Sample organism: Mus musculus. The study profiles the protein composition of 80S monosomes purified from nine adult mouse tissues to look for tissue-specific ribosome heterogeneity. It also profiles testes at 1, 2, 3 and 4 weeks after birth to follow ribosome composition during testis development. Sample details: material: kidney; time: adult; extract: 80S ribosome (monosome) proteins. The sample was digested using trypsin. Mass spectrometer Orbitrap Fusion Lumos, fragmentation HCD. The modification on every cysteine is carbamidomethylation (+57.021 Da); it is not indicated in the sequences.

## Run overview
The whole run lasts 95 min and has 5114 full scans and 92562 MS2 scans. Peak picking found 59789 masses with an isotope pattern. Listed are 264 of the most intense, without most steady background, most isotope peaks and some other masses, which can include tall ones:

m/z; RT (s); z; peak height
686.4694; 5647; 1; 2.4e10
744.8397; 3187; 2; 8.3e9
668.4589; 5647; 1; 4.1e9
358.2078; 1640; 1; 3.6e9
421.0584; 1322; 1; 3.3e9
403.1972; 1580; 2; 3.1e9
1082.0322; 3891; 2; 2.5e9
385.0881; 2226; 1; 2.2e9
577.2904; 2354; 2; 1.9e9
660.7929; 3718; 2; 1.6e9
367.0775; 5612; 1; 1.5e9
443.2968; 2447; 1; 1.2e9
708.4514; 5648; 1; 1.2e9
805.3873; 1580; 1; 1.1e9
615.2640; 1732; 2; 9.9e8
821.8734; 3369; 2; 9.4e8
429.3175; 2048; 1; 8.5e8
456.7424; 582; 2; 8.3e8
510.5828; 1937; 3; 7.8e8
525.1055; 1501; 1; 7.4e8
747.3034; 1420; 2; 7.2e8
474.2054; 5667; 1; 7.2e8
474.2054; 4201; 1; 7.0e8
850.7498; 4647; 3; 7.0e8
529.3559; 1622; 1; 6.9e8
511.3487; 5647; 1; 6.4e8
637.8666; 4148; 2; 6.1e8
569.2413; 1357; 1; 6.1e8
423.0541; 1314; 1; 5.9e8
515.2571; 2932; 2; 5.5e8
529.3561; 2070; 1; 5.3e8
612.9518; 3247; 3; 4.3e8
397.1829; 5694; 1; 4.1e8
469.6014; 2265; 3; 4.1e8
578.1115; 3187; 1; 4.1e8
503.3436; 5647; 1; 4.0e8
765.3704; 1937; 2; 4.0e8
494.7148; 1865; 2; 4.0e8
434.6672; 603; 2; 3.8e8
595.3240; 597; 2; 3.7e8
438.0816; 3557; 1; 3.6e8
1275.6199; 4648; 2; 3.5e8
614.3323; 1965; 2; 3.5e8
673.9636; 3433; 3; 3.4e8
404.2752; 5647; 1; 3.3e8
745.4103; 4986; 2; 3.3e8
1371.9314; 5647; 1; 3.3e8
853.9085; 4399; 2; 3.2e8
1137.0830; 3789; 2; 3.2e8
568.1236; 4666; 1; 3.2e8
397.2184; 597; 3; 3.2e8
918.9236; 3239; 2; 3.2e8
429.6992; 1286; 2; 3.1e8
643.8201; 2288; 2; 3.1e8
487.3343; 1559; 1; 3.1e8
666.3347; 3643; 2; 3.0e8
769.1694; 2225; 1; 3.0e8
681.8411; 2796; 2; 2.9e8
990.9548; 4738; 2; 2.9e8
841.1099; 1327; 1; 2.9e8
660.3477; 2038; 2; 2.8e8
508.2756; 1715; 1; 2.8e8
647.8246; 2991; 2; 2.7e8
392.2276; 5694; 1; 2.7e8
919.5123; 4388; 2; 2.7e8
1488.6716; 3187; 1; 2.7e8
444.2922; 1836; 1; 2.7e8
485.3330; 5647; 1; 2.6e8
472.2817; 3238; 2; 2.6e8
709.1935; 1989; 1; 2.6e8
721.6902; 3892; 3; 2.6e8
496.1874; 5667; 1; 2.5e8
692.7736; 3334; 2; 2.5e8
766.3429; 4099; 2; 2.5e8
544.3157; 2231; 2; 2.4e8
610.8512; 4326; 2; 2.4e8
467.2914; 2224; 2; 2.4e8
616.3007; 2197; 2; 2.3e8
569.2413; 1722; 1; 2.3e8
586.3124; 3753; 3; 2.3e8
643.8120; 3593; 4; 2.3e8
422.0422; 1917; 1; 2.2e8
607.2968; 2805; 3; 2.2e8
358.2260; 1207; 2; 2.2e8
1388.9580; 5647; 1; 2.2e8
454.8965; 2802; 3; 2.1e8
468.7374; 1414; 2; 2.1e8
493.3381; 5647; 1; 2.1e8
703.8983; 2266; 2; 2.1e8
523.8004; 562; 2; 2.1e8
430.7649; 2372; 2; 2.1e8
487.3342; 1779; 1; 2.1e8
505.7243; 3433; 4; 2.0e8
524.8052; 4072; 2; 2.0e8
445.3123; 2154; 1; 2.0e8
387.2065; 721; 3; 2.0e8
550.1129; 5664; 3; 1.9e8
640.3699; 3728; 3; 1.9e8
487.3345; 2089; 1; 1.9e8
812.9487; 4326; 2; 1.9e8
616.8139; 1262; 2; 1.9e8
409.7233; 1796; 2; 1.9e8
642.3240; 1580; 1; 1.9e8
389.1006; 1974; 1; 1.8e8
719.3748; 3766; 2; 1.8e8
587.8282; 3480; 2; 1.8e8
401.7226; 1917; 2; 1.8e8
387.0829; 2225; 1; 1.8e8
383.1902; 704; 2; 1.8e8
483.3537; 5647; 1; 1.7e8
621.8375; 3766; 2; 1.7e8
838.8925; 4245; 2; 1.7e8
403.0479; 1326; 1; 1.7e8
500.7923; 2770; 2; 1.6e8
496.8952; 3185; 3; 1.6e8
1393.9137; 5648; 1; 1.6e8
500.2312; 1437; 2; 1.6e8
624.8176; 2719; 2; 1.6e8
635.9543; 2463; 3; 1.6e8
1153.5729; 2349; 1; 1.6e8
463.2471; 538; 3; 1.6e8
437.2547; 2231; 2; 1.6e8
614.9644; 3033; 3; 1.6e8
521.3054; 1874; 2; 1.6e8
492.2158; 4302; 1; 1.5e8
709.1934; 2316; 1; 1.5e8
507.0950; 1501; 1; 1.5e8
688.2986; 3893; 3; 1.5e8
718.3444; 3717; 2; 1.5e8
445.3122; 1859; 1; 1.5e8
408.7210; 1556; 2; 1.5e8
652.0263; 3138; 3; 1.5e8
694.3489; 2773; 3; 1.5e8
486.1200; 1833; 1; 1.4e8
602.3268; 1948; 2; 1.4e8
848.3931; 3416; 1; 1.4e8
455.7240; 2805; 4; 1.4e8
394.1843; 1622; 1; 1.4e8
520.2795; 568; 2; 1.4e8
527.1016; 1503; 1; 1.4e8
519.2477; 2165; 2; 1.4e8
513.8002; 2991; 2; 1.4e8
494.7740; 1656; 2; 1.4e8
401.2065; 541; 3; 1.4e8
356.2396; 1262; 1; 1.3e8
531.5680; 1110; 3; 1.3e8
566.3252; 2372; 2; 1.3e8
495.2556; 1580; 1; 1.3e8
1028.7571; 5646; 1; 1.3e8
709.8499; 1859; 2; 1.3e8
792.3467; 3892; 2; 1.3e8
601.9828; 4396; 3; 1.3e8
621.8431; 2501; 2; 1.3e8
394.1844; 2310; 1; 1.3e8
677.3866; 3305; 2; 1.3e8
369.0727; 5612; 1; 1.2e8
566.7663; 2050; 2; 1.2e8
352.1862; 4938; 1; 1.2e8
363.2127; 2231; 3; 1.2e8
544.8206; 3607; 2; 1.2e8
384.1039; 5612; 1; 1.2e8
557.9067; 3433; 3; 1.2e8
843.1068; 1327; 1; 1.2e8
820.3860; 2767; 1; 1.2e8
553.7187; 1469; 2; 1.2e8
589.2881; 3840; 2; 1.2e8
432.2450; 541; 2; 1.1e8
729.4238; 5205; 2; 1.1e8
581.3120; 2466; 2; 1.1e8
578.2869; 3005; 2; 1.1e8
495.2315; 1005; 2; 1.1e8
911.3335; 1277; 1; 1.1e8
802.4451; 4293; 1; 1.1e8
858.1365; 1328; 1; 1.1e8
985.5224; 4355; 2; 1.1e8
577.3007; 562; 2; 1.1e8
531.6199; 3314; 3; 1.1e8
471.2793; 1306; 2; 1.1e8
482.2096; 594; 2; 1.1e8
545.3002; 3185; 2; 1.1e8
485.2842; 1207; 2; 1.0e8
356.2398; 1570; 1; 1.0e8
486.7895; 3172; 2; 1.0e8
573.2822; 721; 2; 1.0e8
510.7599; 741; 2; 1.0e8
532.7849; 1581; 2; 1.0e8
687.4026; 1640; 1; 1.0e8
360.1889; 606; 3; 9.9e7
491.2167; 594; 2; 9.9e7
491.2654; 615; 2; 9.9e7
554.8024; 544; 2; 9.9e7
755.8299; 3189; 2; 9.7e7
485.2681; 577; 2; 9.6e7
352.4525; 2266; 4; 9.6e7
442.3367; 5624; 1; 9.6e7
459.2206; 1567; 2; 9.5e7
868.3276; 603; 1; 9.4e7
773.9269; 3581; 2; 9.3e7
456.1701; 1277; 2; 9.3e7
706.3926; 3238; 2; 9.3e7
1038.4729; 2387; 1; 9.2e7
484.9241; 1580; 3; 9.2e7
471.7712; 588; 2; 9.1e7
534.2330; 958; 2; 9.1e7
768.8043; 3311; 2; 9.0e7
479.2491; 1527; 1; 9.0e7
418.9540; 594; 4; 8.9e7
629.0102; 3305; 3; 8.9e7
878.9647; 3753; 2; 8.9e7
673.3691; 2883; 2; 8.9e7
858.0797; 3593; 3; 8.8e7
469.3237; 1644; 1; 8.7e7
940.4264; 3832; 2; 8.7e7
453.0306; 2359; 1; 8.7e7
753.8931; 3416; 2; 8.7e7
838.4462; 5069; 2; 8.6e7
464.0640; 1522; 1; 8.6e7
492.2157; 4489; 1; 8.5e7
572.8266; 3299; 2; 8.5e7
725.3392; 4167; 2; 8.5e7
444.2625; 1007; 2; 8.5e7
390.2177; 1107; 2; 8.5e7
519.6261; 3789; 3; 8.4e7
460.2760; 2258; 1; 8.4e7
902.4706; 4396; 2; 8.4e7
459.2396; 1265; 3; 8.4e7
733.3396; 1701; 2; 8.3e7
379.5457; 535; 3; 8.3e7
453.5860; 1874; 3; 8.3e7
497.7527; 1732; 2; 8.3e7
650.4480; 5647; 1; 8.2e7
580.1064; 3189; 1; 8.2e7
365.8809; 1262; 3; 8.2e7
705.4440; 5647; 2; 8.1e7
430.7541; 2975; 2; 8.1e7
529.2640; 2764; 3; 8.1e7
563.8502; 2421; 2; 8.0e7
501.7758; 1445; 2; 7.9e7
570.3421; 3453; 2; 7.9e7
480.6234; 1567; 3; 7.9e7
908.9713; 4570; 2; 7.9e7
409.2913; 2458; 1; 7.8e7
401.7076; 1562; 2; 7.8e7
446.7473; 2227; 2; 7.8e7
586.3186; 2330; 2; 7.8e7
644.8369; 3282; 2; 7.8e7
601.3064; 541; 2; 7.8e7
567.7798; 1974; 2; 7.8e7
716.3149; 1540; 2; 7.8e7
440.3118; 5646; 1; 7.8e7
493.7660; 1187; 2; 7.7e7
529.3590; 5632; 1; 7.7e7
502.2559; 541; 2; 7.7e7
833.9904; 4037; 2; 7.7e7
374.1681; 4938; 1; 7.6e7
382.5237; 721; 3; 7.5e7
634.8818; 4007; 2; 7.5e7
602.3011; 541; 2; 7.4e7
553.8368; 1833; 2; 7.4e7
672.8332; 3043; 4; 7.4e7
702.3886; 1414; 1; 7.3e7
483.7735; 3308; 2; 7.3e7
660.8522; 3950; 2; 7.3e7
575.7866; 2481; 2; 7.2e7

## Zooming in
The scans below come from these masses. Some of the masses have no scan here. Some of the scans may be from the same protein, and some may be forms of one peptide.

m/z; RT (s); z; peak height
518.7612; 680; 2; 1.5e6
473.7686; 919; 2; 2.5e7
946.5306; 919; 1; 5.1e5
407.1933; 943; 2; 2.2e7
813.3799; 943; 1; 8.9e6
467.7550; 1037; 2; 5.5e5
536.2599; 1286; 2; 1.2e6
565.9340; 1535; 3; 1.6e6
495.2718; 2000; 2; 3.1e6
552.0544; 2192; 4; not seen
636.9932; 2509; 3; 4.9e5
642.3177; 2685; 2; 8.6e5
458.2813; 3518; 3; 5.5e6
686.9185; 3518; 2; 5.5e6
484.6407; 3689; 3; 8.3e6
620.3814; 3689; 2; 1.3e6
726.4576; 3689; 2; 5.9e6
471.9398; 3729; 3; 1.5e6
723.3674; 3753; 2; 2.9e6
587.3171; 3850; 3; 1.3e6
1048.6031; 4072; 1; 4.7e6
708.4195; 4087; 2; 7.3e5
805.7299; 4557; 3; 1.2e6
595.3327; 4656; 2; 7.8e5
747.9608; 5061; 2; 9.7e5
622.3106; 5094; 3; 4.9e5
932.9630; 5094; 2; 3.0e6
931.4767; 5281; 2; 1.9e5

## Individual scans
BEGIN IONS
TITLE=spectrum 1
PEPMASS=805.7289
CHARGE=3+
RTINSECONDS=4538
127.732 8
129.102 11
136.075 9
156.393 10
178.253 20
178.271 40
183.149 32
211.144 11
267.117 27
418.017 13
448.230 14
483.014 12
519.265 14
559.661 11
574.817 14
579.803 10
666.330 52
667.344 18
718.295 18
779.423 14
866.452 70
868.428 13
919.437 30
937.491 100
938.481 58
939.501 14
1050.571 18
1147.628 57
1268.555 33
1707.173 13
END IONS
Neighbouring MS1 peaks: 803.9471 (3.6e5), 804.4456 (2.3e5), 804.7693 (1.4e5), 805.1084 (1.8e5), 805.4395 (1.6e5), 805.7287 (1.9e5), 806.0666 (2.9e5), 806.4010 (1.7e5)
Likeliest peptide: MYQKGQETSTNPIASIFAWSR
Match probability: 90%
From: Isocitrate dehydrogenase [NADP] cytoplasmic (Idh1, O88844)
Marked peaks: imm. Y at 136.075, internal PI-CO at 183.149, internal PI at 211.144, a2 at 267.117, y3 at 448.230, y4 at 519.265, y5 at 666.330, y6 at 779.423, y7 at 866.452, y8 at 937.491, y9 at 1050.571, y10 at 1147.628, b11 at 1268.555

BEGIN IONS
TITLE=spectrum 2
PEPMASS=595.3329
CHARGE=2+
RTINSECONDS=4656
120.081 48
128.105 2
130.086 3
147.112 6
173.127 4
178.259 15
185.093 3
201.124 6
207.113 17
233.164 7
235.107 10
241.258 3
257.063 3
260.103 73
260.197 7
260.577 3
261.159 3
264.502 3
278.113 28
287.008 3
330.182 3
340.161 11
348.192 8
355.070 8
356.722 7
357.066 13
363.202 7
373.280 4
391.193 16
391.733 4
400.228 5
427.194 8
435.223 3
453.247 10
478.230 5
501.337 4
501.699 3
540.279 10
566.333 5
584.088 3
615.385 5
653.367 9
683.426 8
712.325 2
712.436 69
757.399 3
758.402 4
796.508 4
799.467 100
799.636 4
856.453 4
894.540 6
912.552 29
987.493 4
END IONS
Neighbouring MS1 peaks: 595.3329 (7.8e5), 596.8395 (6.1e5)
Likeliest peptide: [+43.0058]-SFLSPNQILK
Match probability: 90%
From: ATP synthase peripheral stalk subunit OSCP, mitochondrial (Atp5po, Q9DB20)
Marked peaks: imm. F at 120.081, y1-NH3 at 130.086, y1 at 147.112, internal LS-CO at 173.127, internal SP at 185.093, internal LS at 201.124, internal FL-CO at 233.164, b2-H2O at 260.103, y2 at 260.197, internal FL at 261.159, b2 at 278.113, internal FLS-H2O at 330.182, internal PNQ at 340.161, internal FLS at 348.192, y6^2+ at 356.722, a3 at 363.202, y3 at 373.280, b3 at 391.193, internal SPNQ at 427.194, internal PNQI at 453.247, b4 at 478.230, y4 at 501.337, internal PNQIL at 566.333, y5 at 615.385, y6 at 712.436, y7 at 799.467, y8-H2O at 894.540, y8 at 912.552

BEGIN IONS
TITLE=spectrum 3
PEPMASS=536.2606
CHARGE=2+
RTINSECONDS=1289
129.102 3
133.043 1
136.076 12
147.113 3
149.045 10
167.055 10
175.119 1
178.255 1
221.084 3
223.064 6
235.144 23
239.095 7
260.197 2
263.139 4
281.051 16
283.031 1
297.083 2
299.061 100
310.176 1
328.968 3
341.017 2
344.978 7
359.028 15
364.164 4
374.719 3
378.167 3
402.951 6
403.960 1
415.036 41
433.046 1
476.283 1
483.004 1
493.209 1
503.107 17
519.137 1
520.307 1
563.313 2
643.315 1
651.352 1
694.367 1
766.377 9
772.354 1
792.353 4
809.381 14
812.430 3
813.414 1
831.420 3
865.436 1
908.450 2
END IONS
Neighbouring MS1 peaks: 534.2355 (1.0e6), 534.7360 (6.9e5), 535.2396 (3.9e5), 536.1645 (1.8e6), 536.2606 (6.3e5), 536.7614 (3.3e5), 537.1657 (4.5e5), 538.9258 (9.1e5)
Likeliest peptide: YVDMSAK[+43.0058]SK
Match probability: 75%
From: ATP synthase peripheral stalk subunit OSCP, mitochondrial (Atp5po, Q9DB20), if the peptide is right
Marked peaks: y1-H2O at 129.102, imm. Y at 136.076, y1 at 147.113, a2 at 235.144, b2 at 263.139, b3 at 378.167, y4 at 476.283, y5 at 563.313, y7-NH3 at 792.353, y7 at 809.381, y8 at 908.450

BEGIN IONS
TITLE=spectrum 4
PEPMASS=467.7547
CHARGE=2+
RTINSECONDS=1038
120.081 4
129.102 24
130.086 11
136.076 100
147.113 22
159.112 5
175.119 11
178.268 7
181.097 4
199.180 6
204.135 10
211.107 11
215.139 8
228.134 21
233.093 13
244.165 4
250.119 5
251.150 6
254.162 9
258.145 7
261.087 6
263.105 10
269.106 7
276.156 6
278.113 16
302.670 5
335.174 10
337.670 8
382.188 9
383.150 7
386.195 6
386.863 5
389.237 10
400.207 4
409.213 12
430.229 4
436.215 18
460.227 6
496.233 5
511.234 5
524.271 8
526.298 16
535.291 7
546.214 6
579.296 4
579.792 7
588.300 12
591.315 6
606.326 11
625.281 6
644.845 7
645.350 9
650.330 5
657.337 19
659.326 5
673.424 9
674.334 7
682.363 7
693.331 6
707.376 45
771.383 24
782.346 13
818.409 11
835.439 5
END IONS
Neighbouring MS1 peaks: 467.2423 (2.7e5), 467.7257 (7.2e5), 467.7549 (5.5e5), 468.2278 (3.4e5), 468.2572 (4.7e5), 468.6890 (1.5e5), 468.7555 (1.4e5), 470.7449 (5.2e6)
Likeliest peptide: VQTAVTMGK
Match probability: 99%
From: Charged multivesicular body protein 1B1 (Chmp1b1, Q99LU0) (or a close relative)
Marked peaks: y1-H2O at 129.102, y1-NH3 at 130.086, y1 at 147.113, y2 at 204.135, b2-NH3 at 211.107, b2 at 228.134, y3 at 335.174, y8-H2O^2+ at 409.213, y4 at 436.215, y5 at 535.291, y6 at 606.326, y7 at 707.376, y8-NH3 at 818.409, y8 at 835.439

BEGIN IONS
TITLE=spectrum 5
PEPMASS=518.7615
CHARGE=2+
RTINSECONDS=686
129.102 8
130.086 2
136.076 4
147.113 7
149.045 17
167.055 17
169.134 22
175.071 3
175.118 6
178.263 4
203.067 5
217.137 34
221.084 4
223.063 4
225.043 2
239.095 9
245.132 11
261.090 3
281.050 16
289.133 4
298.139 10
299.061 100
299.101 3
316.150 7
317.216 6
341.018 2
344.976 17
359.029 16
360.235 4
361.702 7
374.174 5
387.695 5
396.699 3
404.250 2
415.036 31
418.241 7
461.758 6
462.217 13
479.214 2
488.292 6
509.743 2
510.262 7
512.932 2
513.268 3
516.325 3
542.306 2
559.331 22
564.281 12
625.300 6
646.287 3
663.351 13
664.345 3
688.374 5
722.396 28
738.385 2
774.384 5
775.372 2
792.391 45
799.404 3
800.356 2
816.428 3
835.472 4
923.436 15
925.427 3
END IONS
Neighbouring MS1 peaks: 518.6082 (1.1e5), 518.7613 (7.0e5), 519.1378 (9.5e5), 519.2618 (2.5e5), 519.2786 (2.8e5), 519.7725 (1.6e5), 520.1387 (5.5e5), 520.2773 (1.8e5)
Likeliest peptide: LMEVCKEK
Match probability: 99%
From: Eukaryotic translation initiation factor 3 subunit H (Eif3h, Q91WK2)
Marked peaks: y1-H2O at 129.102, y1-NH3 at 130.086, y1 at 147.113, a2 at 217.137, b2 at 245.132, b3 at 374.174, y6-H2O^2+ at 387.695, y6^2+ at 396.699, y3 at 404.250, y7^2+ at 462.217, y4 at 564.281, y5 at 663.351, y6-H2O at 774.384, y6-NH3 at 775.372, y6 at 792.391, y7 at 923.436
Probably mixed in: DSLYAQGKR (2+), giving y1 at 175.118, b2 at 203.067, b3 at 316.150, y3 at 360.235, b4 at 479.214, y4 at 488.292, y5 at 559.331, y6 at 722.396

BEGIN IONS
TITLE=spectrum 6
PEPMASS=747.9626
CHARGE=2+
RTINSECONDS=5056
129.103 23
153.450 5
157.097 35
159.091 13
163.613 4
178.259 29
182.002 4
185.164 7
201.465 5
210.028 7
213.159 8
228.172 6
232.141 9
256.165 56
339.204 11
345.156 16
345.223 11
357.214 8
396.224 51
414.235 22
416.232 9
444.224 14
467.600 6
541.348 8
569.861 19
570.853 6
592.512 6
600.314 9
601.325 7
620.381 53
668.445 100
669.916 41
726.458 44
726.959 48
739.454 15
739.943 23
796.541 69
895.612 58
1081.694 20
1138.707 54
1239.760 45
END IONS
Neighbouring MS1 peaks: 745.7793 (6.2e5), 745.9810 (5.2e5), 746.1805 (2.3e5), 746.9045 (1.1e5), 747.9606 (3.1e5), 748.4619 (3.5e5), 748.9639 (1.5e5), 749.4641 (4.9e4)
Likeliest peptide: [+43.0058]-LVTGWVKPIIIGR
Match probability: 90%
From: Isocitrate dehydrogenase [NADP] cytoplasmic (Idh1, O88844)
Marked peaks: a1 at 129.103, b1 at 157.097, imm. W at 159.091, a2 at 228.172, y2 at 232.141, b2 at 256.165, b3-H2O at 339.204, internal TGW at 345.156, y3 at 345.223, b3 at 357.214, b4-H2O at 396.224, b4 at 414.235, internal VTGW at 444.224, y9^2+ at 541.348, y10^2+ at 569.861, b5 at 600.314, y11^2+ at 620.381, y6 at 668.445, y12^2+ at 669.916, parent-NH3^2+ at 739.454, y7 at 796.541, y8 at 895.612, y9 at 1081.694, y10 at 1138.707, y11 at 1239.760

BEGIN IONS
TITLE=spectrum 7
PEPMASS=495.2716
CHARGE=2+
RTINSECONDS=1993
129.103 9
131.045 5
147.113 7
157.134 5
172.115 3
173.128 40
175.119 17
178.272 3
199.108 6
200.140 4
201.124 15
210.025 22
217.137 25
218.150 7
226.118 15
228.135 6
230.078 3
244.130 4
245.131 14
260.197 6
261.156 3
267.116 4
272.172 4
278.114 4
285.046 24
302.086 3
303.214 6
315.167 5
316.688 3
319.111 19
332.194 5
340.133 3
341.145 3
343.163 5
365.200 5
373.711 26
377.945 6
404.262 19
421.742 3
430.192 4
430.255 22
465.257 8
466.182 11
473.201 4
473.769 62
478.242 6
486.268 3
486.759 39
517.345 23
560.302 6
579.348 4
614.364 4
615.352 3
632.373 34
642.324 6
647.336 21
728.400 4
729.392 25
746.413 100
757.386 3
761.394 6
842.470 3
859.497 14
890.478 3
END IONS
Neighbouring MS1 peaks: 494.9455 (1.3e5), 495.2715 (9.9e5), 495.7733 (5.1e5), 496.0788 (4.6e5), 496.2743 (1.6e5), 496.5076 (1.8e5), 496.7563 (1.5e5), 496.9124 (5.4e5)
Likeliest peptide: [+43.0058]-SLNDITKR
Match probability: 90%
From: ATP synthase peripheral stalk subunit OSCP, mitochondrial (Atp5po, Q9DB20)
Marked peaks: b1 at 131.045, y1 at 175.119, internal LN-CO at 200.140, b2-H2O at 226.118, internal LN at 228.135, internal ND at 230.078, b2 at 244.130, y2 at 303.214, y5^2+ at 316.688, b3-NH3 at 341.145, internal LND at 343.163, y6-NH3^2+ at 365.200, y6^2+ at 373.711, y3 at 404.262, y7-NH3^2+ at 421.742, y7^2+ at 430.255, b4 at 473.201, parent-H2O^2+ at 486.268, parent-NH3^2+ at 486.759, y4 at 517.345, y5-H2O at 614.364, y5-NH3 at 615.352, y5 at 632.373, y6-H2O at 728.400, y6-NH3 at 729.392, y6 at 746.413, y7-NH3 at 842.470, y7 at 859.497

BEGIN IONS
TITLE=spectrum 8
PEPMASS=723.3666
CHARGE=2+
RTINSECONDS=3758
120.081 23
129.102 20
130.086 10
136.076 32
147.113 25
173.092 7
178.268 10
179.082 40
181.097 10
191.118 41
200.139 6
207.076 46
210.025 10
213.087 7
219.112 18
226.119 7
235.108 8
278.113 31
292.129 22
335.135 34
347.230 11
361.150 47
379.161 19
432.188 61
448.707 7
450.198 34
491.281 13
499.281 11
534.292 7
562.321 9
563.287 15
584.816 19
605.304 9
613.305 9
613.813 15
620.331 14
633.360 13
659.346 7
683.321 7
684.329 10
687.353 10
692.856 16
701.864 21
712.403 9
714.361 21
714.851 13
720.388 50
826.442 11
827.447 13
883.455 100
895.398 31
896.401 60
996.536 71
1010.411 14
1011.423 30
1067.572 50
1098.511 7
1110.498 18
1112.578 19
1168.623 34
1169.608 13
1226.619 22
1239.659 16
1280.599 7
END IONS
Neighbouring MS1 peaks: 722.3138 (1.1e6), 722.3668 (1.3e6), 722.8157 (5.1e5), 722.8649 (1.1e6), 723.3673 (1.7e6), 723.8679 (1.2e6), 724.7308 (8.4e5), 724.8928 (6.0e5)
Likeliest peptide: [+43.0058]-YATALYSAASKEK
Match probability: 90%
From: ATP synthase peripheral stalk subunit OSCP, mitochondrial (Atp5po, Q9DB20)
Marked peaks: y1-H2O at 129.102, y1-NH3 at 130.086, imm. Y at 136.076, y1 at 147.113, internal AT at 173.092, a1 at 179.082, b1 at 207.076, b2 at 278.113, b3-H2O at 361.150, b3 at 379.161, b4-H2O at 432.188, b4 at 450.198, y4 at 491.281, y10^2+ at 534.292, y5 at 562.321, b5 at 563.287, y11^2+ at 584.816, y12^2+ at 620.331, y6 at 633.360, parent-H2O^2+ at 714.361, parent-NH3^2+ at 714.851, y7 at 720.388, y8 at 883.455, y9 at 996.536, y10 at 1067.572, y11 at 1168.623, y12 at 1239.659

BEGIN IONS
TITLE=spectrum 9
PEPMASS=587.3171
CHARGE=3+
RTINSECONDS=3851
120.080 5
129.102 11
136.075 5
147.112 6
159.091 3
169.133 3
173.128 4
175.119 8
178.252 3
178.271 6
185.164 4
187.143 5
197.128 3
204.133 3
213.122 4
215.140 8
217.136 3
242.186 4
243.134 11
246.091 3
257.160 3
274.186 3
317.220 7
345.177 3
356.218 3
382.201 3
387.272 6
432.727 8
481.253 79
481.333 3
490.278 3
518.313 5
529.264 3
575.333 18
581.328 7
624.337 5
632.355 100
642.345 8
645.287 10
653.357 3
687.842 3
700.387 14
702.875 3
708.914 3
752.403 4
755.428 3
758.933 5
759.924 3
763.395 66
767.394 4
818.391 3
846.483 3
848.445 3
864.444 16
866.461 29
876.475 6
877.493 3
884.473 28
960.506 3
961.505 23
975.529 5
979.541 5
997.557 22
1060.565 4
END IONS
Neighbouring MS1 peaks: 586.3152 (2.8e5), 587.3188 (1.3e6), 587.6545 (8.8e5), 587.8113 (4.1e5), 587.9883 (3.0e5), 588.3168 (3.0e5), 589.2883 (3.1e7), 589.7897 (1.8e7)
Likeliest peptide: LEIKTDPSIMGGMIVR
Match probability: 99%
From: ATP synthase peripheral stalk subunit OSCP, mitochondrial (Atp5po, Q9DB20)
Marked peaks: y1 at 175.119, a2 at 215.140, internal IK at 242.186, b2 at 243.134, internal MGG at 246.091, y2-NH3 at 257.160, y2 at 274.186, internal KTD at 345.177, b3 at 356.218, y7^2+ at 382.201, y3 at 387.272, b9-H2O^2+ at 490.278, y4 at 518.313, y5 at 575.333, y6 at 632.355, b6 at 700.387, y13^2+ at 702.875, y7 at 763.395, b8-H2O at 866.461, y8 at 876.475, b8 at 884.473, b9-H2O at 979.541, b9 at 997.557, y10 at 1060.565

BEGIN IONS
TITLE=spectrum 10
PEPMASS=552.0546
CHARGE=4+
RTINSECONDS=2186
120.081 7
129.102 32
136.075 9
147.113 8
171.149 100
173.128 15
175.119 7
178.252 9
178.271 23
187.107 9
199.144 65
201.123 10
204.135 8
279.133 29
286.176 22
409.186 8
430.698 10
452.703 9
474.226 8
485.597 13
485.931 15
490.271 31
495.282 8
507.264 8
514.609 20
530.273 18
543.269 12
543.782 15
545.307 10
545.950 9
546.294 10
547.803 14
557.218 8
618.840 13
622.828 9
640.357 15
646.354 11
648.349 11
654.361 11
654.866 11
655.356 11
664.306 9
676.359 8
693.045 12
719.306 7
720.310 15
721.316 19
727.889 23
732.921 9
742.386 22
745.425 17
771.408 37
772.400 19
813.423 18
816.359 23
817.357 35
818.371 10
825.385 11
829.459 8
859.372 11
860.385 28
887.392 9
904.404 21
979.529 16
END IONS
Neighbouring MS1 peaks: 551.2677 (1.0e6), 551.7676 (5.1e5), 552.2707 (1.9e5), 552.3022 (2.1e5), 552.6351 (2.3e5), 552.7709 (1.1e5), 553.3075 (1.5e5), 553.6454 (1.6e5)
Likeliest peptide: KSAVADKHELLSLASSNHLGK
Match probability: 90%
From: Eukaryotic translation initiation factor 3 subunit H (Eif3h, Q91WK2)
Marked peaks: y1-H2O at 129.102, y1 at 147.113, y2-NH3 at 187.107, y2 at 204.135, y15^3+ at 545.307, parent-NH3^4+ at 547.803, b12^2+ at 640.357, y6 at 655.356, y13-NH3^2+ at 676.359, y20^3+ at 693.045, y7 at 742.386, y8 at 813.423

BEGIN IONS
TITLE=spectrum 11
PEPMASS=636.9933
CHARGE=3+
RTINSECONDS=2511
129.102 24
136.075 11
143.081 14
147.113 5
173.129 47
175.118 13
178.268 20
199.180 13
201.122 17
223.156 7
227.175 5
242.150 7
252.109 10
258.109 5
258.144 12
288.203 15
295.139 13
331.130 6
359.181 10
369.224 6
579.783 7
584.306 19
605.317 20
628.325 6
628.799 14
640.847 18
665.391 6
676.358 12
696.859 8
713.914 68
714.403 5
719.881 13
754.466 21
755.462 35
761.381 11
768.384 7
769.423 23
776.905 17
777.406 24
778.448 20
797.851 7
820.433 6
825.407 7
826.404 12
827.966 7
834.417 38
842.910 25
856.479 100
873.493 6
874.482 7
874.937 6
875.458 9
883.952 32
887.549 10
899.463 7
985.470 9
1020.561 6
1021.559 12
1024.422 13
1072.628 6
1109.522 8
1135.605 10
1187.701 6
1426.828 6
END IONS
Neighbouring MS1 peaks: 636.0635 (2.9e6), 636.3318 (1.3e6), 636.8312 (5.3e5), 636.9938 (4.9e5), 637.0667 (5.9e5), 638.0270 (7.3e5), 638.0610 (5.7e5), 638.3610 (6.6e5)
Likeliest peptide: [+43.0058]-VVDNSALGSTPYHRPPR
Match probability: 85%
From: Large ribosomal subunit protein uL14m (Mrpl14, Q9D1I6)
Marked peaks: imm. Y at 136.075, b1 at 143.081, y1 at 175.118, b2 at 242.150, internal LGS at 258.144, y3 at 369.224, y10^2+ at 584.306, y11^2+ at 640.847, y12^2+ at 676.358, y13^2+ at 719.881, y14-NH3^2+ at 768.384, y14^2+ at 776.905, y14^2+ isotope at 777.406, y15-H2O^2+ at 825.407, y15^2+ at 834.417, y16-H2O^2+ at 874.937, y16^2+ at 883.952

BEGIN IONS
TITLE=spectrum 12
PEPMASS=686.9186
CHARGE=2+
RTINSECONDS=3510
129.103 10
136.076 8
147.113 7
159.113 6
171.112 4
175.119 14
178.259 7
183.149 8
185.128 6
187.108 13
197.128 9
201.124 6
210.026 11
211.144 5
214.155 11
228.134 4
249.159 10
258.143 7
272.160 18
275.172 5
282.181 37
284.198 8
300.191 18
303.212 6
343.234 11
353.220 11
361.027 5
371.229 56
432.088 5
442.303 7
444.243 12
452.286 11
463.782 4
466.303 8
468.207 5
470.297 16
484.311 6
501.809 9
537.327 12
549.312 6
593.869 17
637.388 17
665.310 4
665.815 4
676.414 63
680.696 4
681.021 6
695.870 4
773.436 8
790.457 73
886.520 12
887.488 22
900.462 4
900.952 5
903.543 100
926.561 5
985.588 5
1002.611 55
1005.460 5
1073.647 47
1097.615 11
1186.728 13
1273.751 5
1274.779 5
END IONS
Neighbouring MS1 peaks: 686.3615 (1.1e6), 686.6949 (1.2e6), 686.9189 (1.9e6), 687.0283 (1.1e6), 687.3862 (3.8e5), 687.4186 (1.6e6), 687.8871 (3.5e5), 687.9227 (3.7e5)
Likeliest peptide: VSLAVLNPYIKR
Match probability: 99%
From: ATP synthase peripheral stalk subunit OSCP, mitochondrial (Atp5po, Q9DB20)
Marked peaks: imm. Y at 136.076, a2 at 159.113, internal AV at 171.112, y1 at 175.119, internal LA at 185.128, b2 at 187.108, internal SL at 201.124, internal LN at 228.134, internal SLA at 272.160, b3-H2O at 282.181, internal LAV at 284.198, b3 at 300.191, y2 at 303.212, a4 at 343.234, b4-H2O at 353.220, b4 at 371.229, a5 at 442.303, b5-H2O at 452.286, b5 at 470.297, y8^2+ at 501.809, y9^2+ at 537.327, y10^2+ at 593.869, y11^2+ at 637.388, y5 at 676.414, y6-NH3 at 773.436, y6 at 790.457, y7-NH3 at 886.520, y7 at 903.543, y8-NH3 at 985.588, y8 at 1002.611, y9 at 1073.647, y10 at 1186.728

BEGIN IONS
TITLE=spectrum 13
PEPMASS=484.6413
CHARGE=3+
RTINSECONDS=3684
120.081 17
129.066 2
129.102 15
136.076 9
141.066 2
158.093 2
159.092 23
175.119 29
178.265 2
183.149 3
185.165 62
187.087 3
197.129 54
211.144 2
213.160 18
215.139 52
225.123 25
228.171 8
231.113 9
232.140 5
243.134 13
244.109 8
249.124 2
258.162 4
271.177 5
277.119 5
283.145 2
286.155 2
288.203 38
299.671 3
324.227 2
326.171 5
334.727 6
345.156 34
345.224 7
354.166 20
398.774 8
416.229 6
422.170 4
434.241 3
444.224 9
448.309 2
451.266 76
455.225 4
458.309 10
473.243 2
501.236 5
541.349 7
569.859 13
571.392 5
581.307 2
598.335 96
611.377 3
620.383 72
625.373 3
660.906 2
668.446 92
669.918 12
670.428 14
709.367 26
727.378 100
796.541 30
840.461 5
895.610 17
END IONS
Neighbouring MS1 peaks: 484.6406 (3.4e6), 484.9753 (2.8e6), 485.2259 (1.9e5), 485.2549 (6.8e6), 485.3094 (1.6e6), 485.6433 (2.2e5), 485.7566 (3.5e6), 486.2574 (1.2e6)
Relative to scan 6, the neutral mass is about 43.01 Da lighter. Recurring here: that scan's y3, y6, y7, y8, y9^2+, y10^2+, y11^2+ and y12^2+. Moved by the same mass: scan 6's b2 to 213.160.
Likeliest peptide: LVTGWVKPIIIGR
Match probability: 99%
From: Isocitrate dehydrogenase [NADP] cytoplasmic (Idh1, O88844)
Marked peaks: y1-NH3 at 158.093, imm. W at 159.092, y1 at 175.119, a2 at 185.165, b2 at 213.160, y2 at 232.140, internal PII at 324.227, y6^2+ at 334.727, internal TGW at 345.156, y3 at 345.224, y7^2+ at 398.774, internal VTGW at 444.224, y8^2+ at 448.309, y4 at 458.309, y9^2+ at 541.349, y10^2+ at 569.859, y5 at 571.392, y11-H2O^2+ at 611.377, y11^2+ at 620.383, y12-H2O^2+ at 660.906, y6 at 668.446, y12^2+ at 669.918, y7 at 796.541, y8 at 895.610
Probably mixed in: ELEFYLR (2+), giving b2 at 243.134, y2 at 288.203, y3 at 451.266, y4 at 598.335, y5 at 727.378, y6 at 840.461

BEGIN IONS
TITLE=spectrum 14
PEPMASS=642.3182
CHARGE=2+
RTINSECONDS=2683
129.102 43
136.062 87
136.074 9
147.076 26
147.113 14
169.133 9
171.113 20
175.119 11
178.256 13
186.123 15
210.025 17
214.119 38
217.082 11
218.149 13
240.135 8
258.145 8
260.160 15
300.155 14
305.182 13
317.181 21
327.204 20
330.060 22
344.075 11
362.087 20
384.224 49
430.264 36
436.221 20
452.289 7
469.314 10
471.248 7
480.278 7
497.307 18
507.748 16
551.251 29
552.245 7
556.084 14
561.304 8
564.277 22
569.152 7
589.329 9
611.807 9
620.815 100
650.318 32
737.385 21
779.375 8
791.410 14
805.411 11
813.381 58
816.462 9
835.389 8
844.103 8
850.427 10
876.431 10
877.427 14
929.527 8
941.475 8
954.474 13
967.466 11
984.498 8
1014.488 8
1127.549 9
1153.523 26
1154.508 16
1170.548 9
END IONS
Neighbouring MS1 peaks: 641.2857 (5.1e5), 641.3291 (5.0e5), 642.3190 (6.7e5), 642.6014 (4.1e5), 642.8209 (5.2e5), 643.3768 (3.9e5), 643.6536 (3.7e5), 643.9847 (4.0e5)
Likeliest peptide: IGEK[+43.0058]YVDMSAK
Match probability: 75%
Lower-ranked matches: [+43.0058]-IGEKYVDMSAK (15%)
These differ only in where the modification sits.
From: ATP synthase peripheral stalk subunit OSCP, mitochondrial (Atp5po, Q9DB20)
Marked peaks (first sequence): y1-H2O at 129.102, imm. Y at 136.074, y1 at 147.113, b2 at 171.113, y2 at 218.149, b3 at 300.155, y3 at 305.182, y4 at 436.221, y5 at 551.251, y6 at 650.318, y7 at 813.381, y8-NH3 at 967.466, y10-NH3 at 1153.523, y10 at 1170.548

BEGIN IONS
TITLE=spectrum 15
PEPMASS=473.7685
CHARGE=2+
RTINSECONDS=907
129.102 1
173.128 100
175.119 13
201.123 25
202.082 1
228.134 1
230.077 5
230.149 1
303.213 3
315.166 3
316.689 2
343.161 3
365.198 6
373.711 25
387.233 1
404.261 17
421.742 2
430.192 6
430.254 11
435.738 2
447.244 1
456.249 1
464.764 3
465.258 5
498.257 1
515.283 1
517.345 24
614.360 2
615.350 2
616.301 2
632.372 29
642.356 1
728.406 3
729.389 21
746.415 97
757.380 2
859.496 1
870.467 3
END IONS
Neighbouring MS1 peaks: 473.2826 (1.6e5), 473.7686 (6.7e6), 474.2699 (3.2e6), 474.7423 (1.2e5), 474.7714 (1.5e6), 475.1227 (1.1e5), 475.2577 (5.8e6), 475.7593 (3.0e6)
Against scan 7, the neutral mass is about 43.01 Da lighter. Recurring here: that scan's y3, y4, y5, y5^2+, y6, y6^2+, y7 and y7^2+. Shifted by that mass: scan 7's b2 to 201.123, b4 to 430.192.
Likeliest peptide: SLNDITKR
Match probability: 99%
From: ATP synthase peripheral stalk subunit OSCP, mitochondrial (Atp5po, Q9DB20)
Marked peaks: a2 at 173.128, y1 at 175.119, b2 at 201.123, internal ND-CO at 202.082, internal LN at 228.134, internal ND at 230.077, internal TK at 230.149, y2 at 303.213, b3 at 315.166, y5^2+ at 316.689, internal LND at 343.161, y6-NH3^2+ at 365.198, y6^2+ at 373.711, y3-NH3 at 387.233, y3 at 404.261, y7-NH3^2+ at 421.742, b4 at 430.192, y7^2+ at 430.254, parent-H2O^2+ at 464.764, parent-NH3^2+ at 465.258, y4 at 517.345, y5-H2O at 614.360, y5-NH3 at 615.350, y5 at 632.372, y6-H2O at 728.406, y6-NH3 at 729.389, y6 at 746.415, y7 at 859.496

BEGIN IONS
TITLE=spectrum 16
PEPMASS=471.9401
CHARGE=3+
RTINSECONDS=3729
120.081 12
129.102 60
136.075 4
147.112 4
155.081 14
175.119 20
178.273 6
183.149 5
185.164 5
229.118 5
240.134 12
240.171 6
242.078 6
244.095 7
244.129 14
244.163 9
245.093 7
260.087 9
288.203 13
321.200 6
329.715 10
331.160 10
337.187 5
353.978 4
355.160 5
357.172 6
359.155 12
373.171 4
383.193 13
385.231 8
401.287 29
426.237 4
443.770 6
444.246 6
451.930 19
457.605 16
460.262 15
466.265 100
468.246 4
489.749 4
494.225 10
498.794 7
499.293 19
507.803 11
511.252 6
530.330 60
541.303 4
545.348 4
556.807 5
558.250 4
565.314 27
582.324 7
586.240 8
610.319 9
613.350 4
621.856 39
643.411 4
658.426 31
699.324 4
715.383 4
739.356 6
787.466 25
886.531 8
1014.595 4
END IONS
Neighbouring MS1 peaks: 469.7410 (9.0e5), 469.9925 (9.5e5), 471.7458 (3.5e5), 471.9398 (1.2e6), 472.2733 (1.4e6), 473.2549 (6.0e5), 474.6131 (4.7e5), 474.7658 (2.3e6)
Likeliest peptide: [+43.0058]-KLDQVEKELLR
Match probability: 80%
Lower-ranked matches: K[+43.0058]LDQVEKELLR (10%)
These differ only in where the modification sits.
From: ATP synthase peripheral stalk subunit OSCP, mitochondrial (Atp5po, Q9DB20)
Marked peaks (first sequence): y1 at 175.119, internal LD at 229.118, internal DQ at 244.095, y2 at 288.203, y5-NH3^2+ at 321.200, y5^2+ at 329.715, b3-NH3 at 383.193, y6-H2O^2+ at 385.231, y3 at 401.287, y7^2+ at 443.770, parent-NH3^3+ at 466.265, y8-H2O^2+ at 498.794, y8^2+ at 507.803, b4-NH3 at 511.252, y4 at 530.330, y9^2+ at 565.314, b5-NH3 at 610.319, y10^2+ at 621.856, y5 at 658.426, b6-NH3 at 739.356, y6 at 787.466, y7 at 886.531, y8 at 1014.595

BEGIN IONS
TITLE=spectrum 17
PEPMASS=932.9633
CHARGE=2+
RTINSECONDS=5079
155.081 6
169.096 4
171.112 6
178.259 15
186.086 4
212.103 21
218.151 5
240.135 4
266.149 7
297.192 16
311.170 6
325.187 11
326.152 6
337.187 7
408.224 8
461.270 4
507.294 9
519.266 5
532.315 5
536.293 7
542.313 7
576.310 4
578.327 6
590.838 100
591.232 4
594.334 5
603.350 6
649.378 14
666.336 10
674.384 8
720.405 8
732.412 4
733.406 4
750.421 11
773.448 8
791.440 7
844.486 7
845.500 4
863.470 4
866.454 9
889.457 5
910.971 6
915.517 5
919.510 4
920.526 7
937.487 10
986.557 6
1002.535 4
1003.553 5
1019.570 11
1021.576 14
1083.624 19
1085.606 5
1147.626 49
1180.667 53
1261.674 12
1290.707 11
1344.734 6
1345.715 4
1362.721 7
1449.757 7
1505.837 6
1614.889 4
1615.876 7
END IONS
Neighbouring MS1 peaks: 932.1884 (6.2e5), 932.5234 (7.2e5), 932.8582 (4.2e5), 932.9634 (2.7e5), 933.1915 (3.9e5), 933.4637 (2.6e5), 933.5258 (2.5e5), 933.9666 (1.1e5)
Relative to scan 1, the neutral mass is about 550.25 Da lighter. Shared peaks include scan 1's y4, y5, y7, y8 and y10.
Likeliest peptide: GQETSTNPIASIFAWSR
Match probability: 99%
From: Isocitrate dehydrogenase [NADP] cytoplasmic (Idh1, O88844)
Marked peaks: b2 at 186.086, y4 at 519.266, y5 at 666.336, y7 at 866.454, y8 at 937.487, y10 at 1147.626, y11 at 1261.674, y12-NH3 at 1345.715, y12 at 1362.721, y13 at 1449.757
Probably mixed in: AVTPPMPLLTPATPGGLPPAAAVAAAAATAK (3+), giving b2 at 171.112, y2 at 218.151, y5 at 461.270, y7 at 603.350, y8 at 674.384, y9 at 773.448, y10 at 844.486, b9 at 920.526, y12 at 986.557, b10 at 1021.576, y14 at 1180.667, b13 at 1290.707, b17 at 1614.889

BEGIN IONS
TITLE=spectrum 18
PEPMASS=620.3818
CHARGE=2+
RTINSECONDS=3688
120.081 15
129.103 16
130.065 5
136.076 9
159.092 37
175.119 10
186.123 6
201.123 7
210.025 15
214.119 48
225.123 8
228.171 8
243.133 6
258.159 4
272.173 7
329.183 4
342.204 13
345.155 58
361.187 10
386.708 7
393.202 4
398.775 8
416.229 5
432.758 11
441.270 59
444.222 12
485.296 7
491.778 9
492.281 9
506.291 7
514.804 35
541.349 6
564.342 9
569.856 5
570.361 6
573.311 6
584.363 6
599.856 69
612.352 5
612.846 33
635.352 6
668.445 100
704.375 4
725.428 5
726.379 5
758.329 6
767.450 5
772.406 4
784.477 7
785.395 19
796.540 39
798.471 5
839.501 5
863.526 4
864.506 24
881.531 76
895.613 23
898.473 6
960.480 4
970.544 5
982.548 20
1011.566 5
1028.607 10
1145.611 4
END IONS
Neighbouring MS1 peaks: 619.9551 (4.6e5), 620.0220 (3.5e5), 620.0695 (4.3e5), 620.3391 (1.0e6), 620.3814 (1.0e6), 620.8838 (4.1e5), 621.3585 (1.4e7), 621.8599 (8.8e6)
Against scan 13, the neutral mass is about 212.15 Da lighter. The two peak together, so the shorter may have broken off the longer in the ion source. Recurring here: scan 13's y1, y6, y7, y7^2+, y8, y9^2+ and y10^2+.
Likeliest peptide: TGWVKPIIIGR
Match probability: 99%
From: Isocitrate dehydrogenase [NADP] cytoplasmic (Idh1, O88844)
Marked peaks: imm. W at 159.092, y1 at 175.119, b3 at 345.155, y7^2+ at 398.775, a4 at 416.229, b4 at 444.222, y9^2+ at 541.349, y10^2+ at 569.856, y10^2+ isotope at 570.361, y6 at 668.445, y7 at 796.540, y8 at 895.613

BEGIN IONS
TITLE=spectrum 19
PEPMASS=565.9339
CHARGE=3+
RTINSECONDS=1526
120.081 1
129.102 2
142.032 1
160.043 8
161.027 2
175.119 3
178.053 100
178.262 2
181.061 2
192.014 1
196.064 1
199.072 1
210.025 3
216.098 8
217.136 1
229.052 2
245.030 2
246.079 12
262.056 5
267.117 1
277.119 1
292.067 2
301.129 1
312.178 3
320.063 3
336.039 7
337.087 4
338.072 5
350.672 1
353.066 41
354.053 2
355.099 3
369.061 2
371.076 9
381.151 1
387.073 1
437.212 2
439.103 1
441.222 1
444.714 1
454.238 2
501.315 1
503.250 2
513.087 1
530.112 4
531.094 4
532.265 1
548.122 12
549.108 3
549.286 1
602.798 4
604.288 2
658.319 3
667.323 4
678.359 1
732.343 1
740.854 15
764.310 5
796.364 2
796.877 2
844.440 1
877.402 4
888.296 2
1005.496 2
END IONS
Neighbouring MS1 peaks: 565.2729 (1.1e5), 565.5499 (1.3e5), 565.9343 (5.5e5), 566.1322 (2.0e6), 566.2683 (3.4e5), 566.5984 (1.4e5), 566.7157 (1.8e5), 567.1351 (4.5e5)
Likeliest peptide: SQFEAQKICYEHR
Match probability: 99%
From: Isocitrate dehydrogenase [NADP] cytoplasmic (Idh1, O88844)
Marked peaks: imm. F at 120.081, y1 at 175.119, b2-NH3 at 199.072, b2 at 216.098, y2 at 312.178, y3 at 441.222, y7^2+ at 503.250, y9^2+ at 602.798, y4 at 604.288, y10-H2O^2+ at 658.319, y10^2+ at 667.323, y11-NH3^2+ at 732.343, y11^2+ at 740.854, y5 at 764.310, y12-NH3^2+ at 796.364, y6 at 877.402, y7 at 1005.496

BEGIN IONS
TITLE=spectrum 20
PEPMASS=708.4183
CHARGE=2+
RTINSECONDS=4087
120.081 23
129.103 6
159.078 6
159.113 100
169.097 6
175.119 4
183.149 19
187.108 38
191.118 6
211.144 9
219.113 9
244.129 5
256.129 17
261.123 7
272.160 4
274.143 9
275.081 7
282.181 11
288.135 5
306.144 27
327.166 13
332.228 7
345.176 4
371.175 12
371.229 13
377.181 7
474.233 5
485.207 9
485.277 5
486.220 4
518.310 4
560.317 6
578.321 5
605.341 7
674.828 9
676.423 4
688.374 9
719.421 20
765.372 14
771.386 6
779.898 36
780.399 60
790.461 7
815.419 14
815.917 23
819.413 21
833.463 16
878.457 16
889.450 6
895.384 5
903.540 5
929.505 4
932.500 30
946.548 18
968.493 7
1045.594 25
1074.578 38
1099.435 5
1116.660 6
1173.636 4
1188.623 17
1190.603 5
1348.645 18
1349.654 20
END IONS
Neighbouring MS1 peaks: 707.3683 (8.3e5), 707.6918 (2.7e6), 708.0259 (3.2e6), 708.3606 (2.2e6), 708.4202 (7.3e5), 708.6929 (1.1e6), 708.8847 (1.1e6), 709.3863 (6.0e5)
Relative to scan 12, the neutral mass is about 43.00 Da heavier. Recurring here: scan 12's b2, b4 and y1. Moved by the same mass: that scan's y5 to 719.421, y6 to 833.463, y7 to 946.548, y9 to 1116.660.
Likeliest peptide: VSLAVLNPYIK[+43.0058]R
Match probability: 90%
From: ATP synthase peripheral stalk subunit OSCP, mitochondrial (Atp5po, Q9DB20)
Marked peaks: a2 at 159.113, b2-H2O at 169.097, y1 at 175.119, b2 at 187.108, internal SLA at 272.160, b3-H2O at 282.181, b4 at 371.229, y4-NH3 at 605.341, y5 at 719.421, y6 at 833.463, y7 at 946.548, y9 at 1116.660

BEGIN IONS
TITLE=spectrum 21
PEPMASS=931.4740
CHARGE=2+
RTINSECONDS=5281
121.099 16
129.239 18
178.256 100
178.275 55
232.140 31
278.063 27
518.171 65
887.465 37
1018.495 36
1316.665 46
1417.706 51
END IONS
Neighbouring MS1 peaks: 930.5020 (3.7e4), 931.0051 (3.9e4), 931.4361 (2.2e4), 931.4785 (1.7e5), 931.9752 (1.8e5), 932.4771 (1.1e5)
Likeliest peptide: FSPLTANLMNLLAEN[+0.9840]GR
Match probability: 85%
From: ATP synthase peripheral stalk subunit OSCP, mitochondrial (Atp5po, Q9DB20)
Marked peaks: y2 at 232.140, y9 at 1018.495, y12 at 1316.665, y13 at 1417.706

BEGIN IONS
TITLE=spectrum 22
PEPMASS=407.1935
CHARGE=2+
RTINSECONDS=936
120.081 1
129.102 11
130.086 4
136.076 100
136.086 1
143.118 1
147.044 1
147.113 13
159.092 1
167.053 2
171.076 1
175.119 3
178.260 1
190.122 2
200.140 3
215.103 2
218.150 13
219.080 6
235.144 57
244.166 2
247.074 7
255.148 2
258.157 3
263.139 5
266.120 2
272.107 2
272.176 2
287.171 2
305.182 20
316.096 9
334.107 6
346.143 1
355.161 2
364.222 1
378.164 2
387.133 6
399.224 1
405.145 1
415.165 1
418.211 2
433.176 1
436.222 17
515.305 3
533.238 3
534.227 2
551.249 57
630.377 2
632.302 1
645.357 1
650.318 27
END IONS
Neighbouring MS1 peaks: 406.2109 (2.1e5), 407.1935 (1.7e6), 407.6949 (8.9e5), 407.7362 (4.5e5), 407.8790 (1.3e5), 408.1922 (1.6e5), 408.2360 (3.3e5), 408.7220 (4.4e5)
Likeliest peptide: YVDMSAK
Match probability: 99%
From: ATP synthase peripheral stalk subunit OSCP, mitochondrial (Atp5po, Q9DB20)
Marked peaks: y1-H2O at 129.102, y1-NH3 at 130.086, imm. Y at 136.076, y1 at 147.113, y2-H2O at 200.140, internal VD at 215.103, y2 at 218.150, internal MS at 219.080, a2 at 235.144, internal DM at 247.074, b2 at 263.139, y3-H2O at 287.171, y3 at 305.182, internal DMS-H2O at 316.096, internal DMS at 334.107, internal VDM at 346.143, b3 at 378.164, internal DMSA at 405.145, y4-H2O at 418.211, internal VDMS at 433.176, y4 at 436.222, y5-H2O at 533.238, y5-NH3 at 534.227, y5 at 551.249, y6-H2O at 632.302, y6 at 650.318

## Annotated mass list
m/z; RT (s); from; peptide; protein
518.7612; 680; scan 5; LMEVCKEK; Eif3h
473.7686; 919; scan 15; SLNDITKR; Atp5po
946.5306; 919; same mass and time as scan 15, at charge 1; SLNDITKR; Atp5po
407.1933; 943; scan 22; YVDMSAK; Atp5po
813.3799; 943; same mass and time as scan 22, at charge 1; YVDMSAK; Atp5po
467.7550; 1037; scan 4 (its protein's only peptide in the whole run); VQTAVTMGK; Chmp1b1 (or a close relative) (rests on one peptide)
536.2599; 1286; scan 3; YVDMSAK[+43.0058]SK (uncertain); Atp5po, if the peptide is right
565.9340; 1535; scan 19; SQFEAQKICYEHR; Idh1
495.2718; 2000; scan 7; [+43.0058]-SLNDITKR; Atp5po
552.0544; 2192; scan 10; KSAVADKHELLSLASSNHLGK; Eif3h
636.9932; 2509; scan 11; [+43.0058]-VVDNSALGSTPYHRPPR; Mrpl14
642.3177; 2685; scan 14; IGEK[+43.0058]YVDMSAK (site uncertain); Atp5po
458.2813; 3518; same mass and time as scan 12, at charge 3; VSLAVLNPYIKR; Atp5po
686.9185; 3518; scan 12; VSLAVLNPYIKR; Atp5po
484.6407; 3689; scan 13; LVTGWVKPIIIGR; Idh1
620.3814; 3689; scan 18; TGWVKPIIIGR; Idh1
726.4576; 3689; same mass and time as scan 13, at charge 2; LVTGWVKPIIIGR; Idh1
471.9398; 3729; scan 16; [+43.0058]-KLDQVEKELLR (site uncertain); Atp5po
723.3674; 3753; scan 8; [+43.0058]-YATALYSAASKEK; Atp5po
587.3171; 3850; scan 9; LEIKTDPSIMGGMIVR; Atp5po
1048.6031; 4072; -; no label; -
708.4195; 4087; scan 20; VSLAVLNPYIK[+43.0058]R; Atp5po
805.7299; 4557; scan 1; MYQKGQETSTNPIASIFAWSR; Idh1
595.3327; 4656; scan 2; [+43.0058]-SFLSPNQILK; Atp5po
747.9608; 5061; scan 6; [+43.0058]-LVTGWVKPIIIGR; Idh1
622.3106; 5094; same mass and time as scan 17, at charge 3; GQETSTNPIASIFAWSR; Idh1
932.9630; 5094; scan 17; GQETSTNPIASIFAWSR; Idh1
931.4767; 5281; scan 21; FSPLTANLMNLLAEN[+0.9840]GR; Atp5po

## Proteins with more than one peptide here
- Scans 1, 6, 13, 17, 18 and 19: 5 peptides of Isocitrate dehydrogenase [NADP] cytoplasmic (Idh1, O88844). These scans cover residues 120-132, 237-249 and 318-338 of its 414 residues.
- Scans 2, 7, 8, 9, 12, 14, 15, 16, 20, 21 and 22: 9 peptides of ATP synthase peripheral stalk subunit OSCP, mitochondrial (Atp5po, Q9DB20). These scans cover residues 41-64, 74-85, 91-98, 101-117 and 163-199 of its 213 residues. Scan 3 may belong here too.
- Scans 5 and 10: 2 peptides of Eukaryotic translation initiation factor 3 subunit H (Eif3h, Q91WK2). These scans cover residues 173-180 and 221-241 of its 352 residues.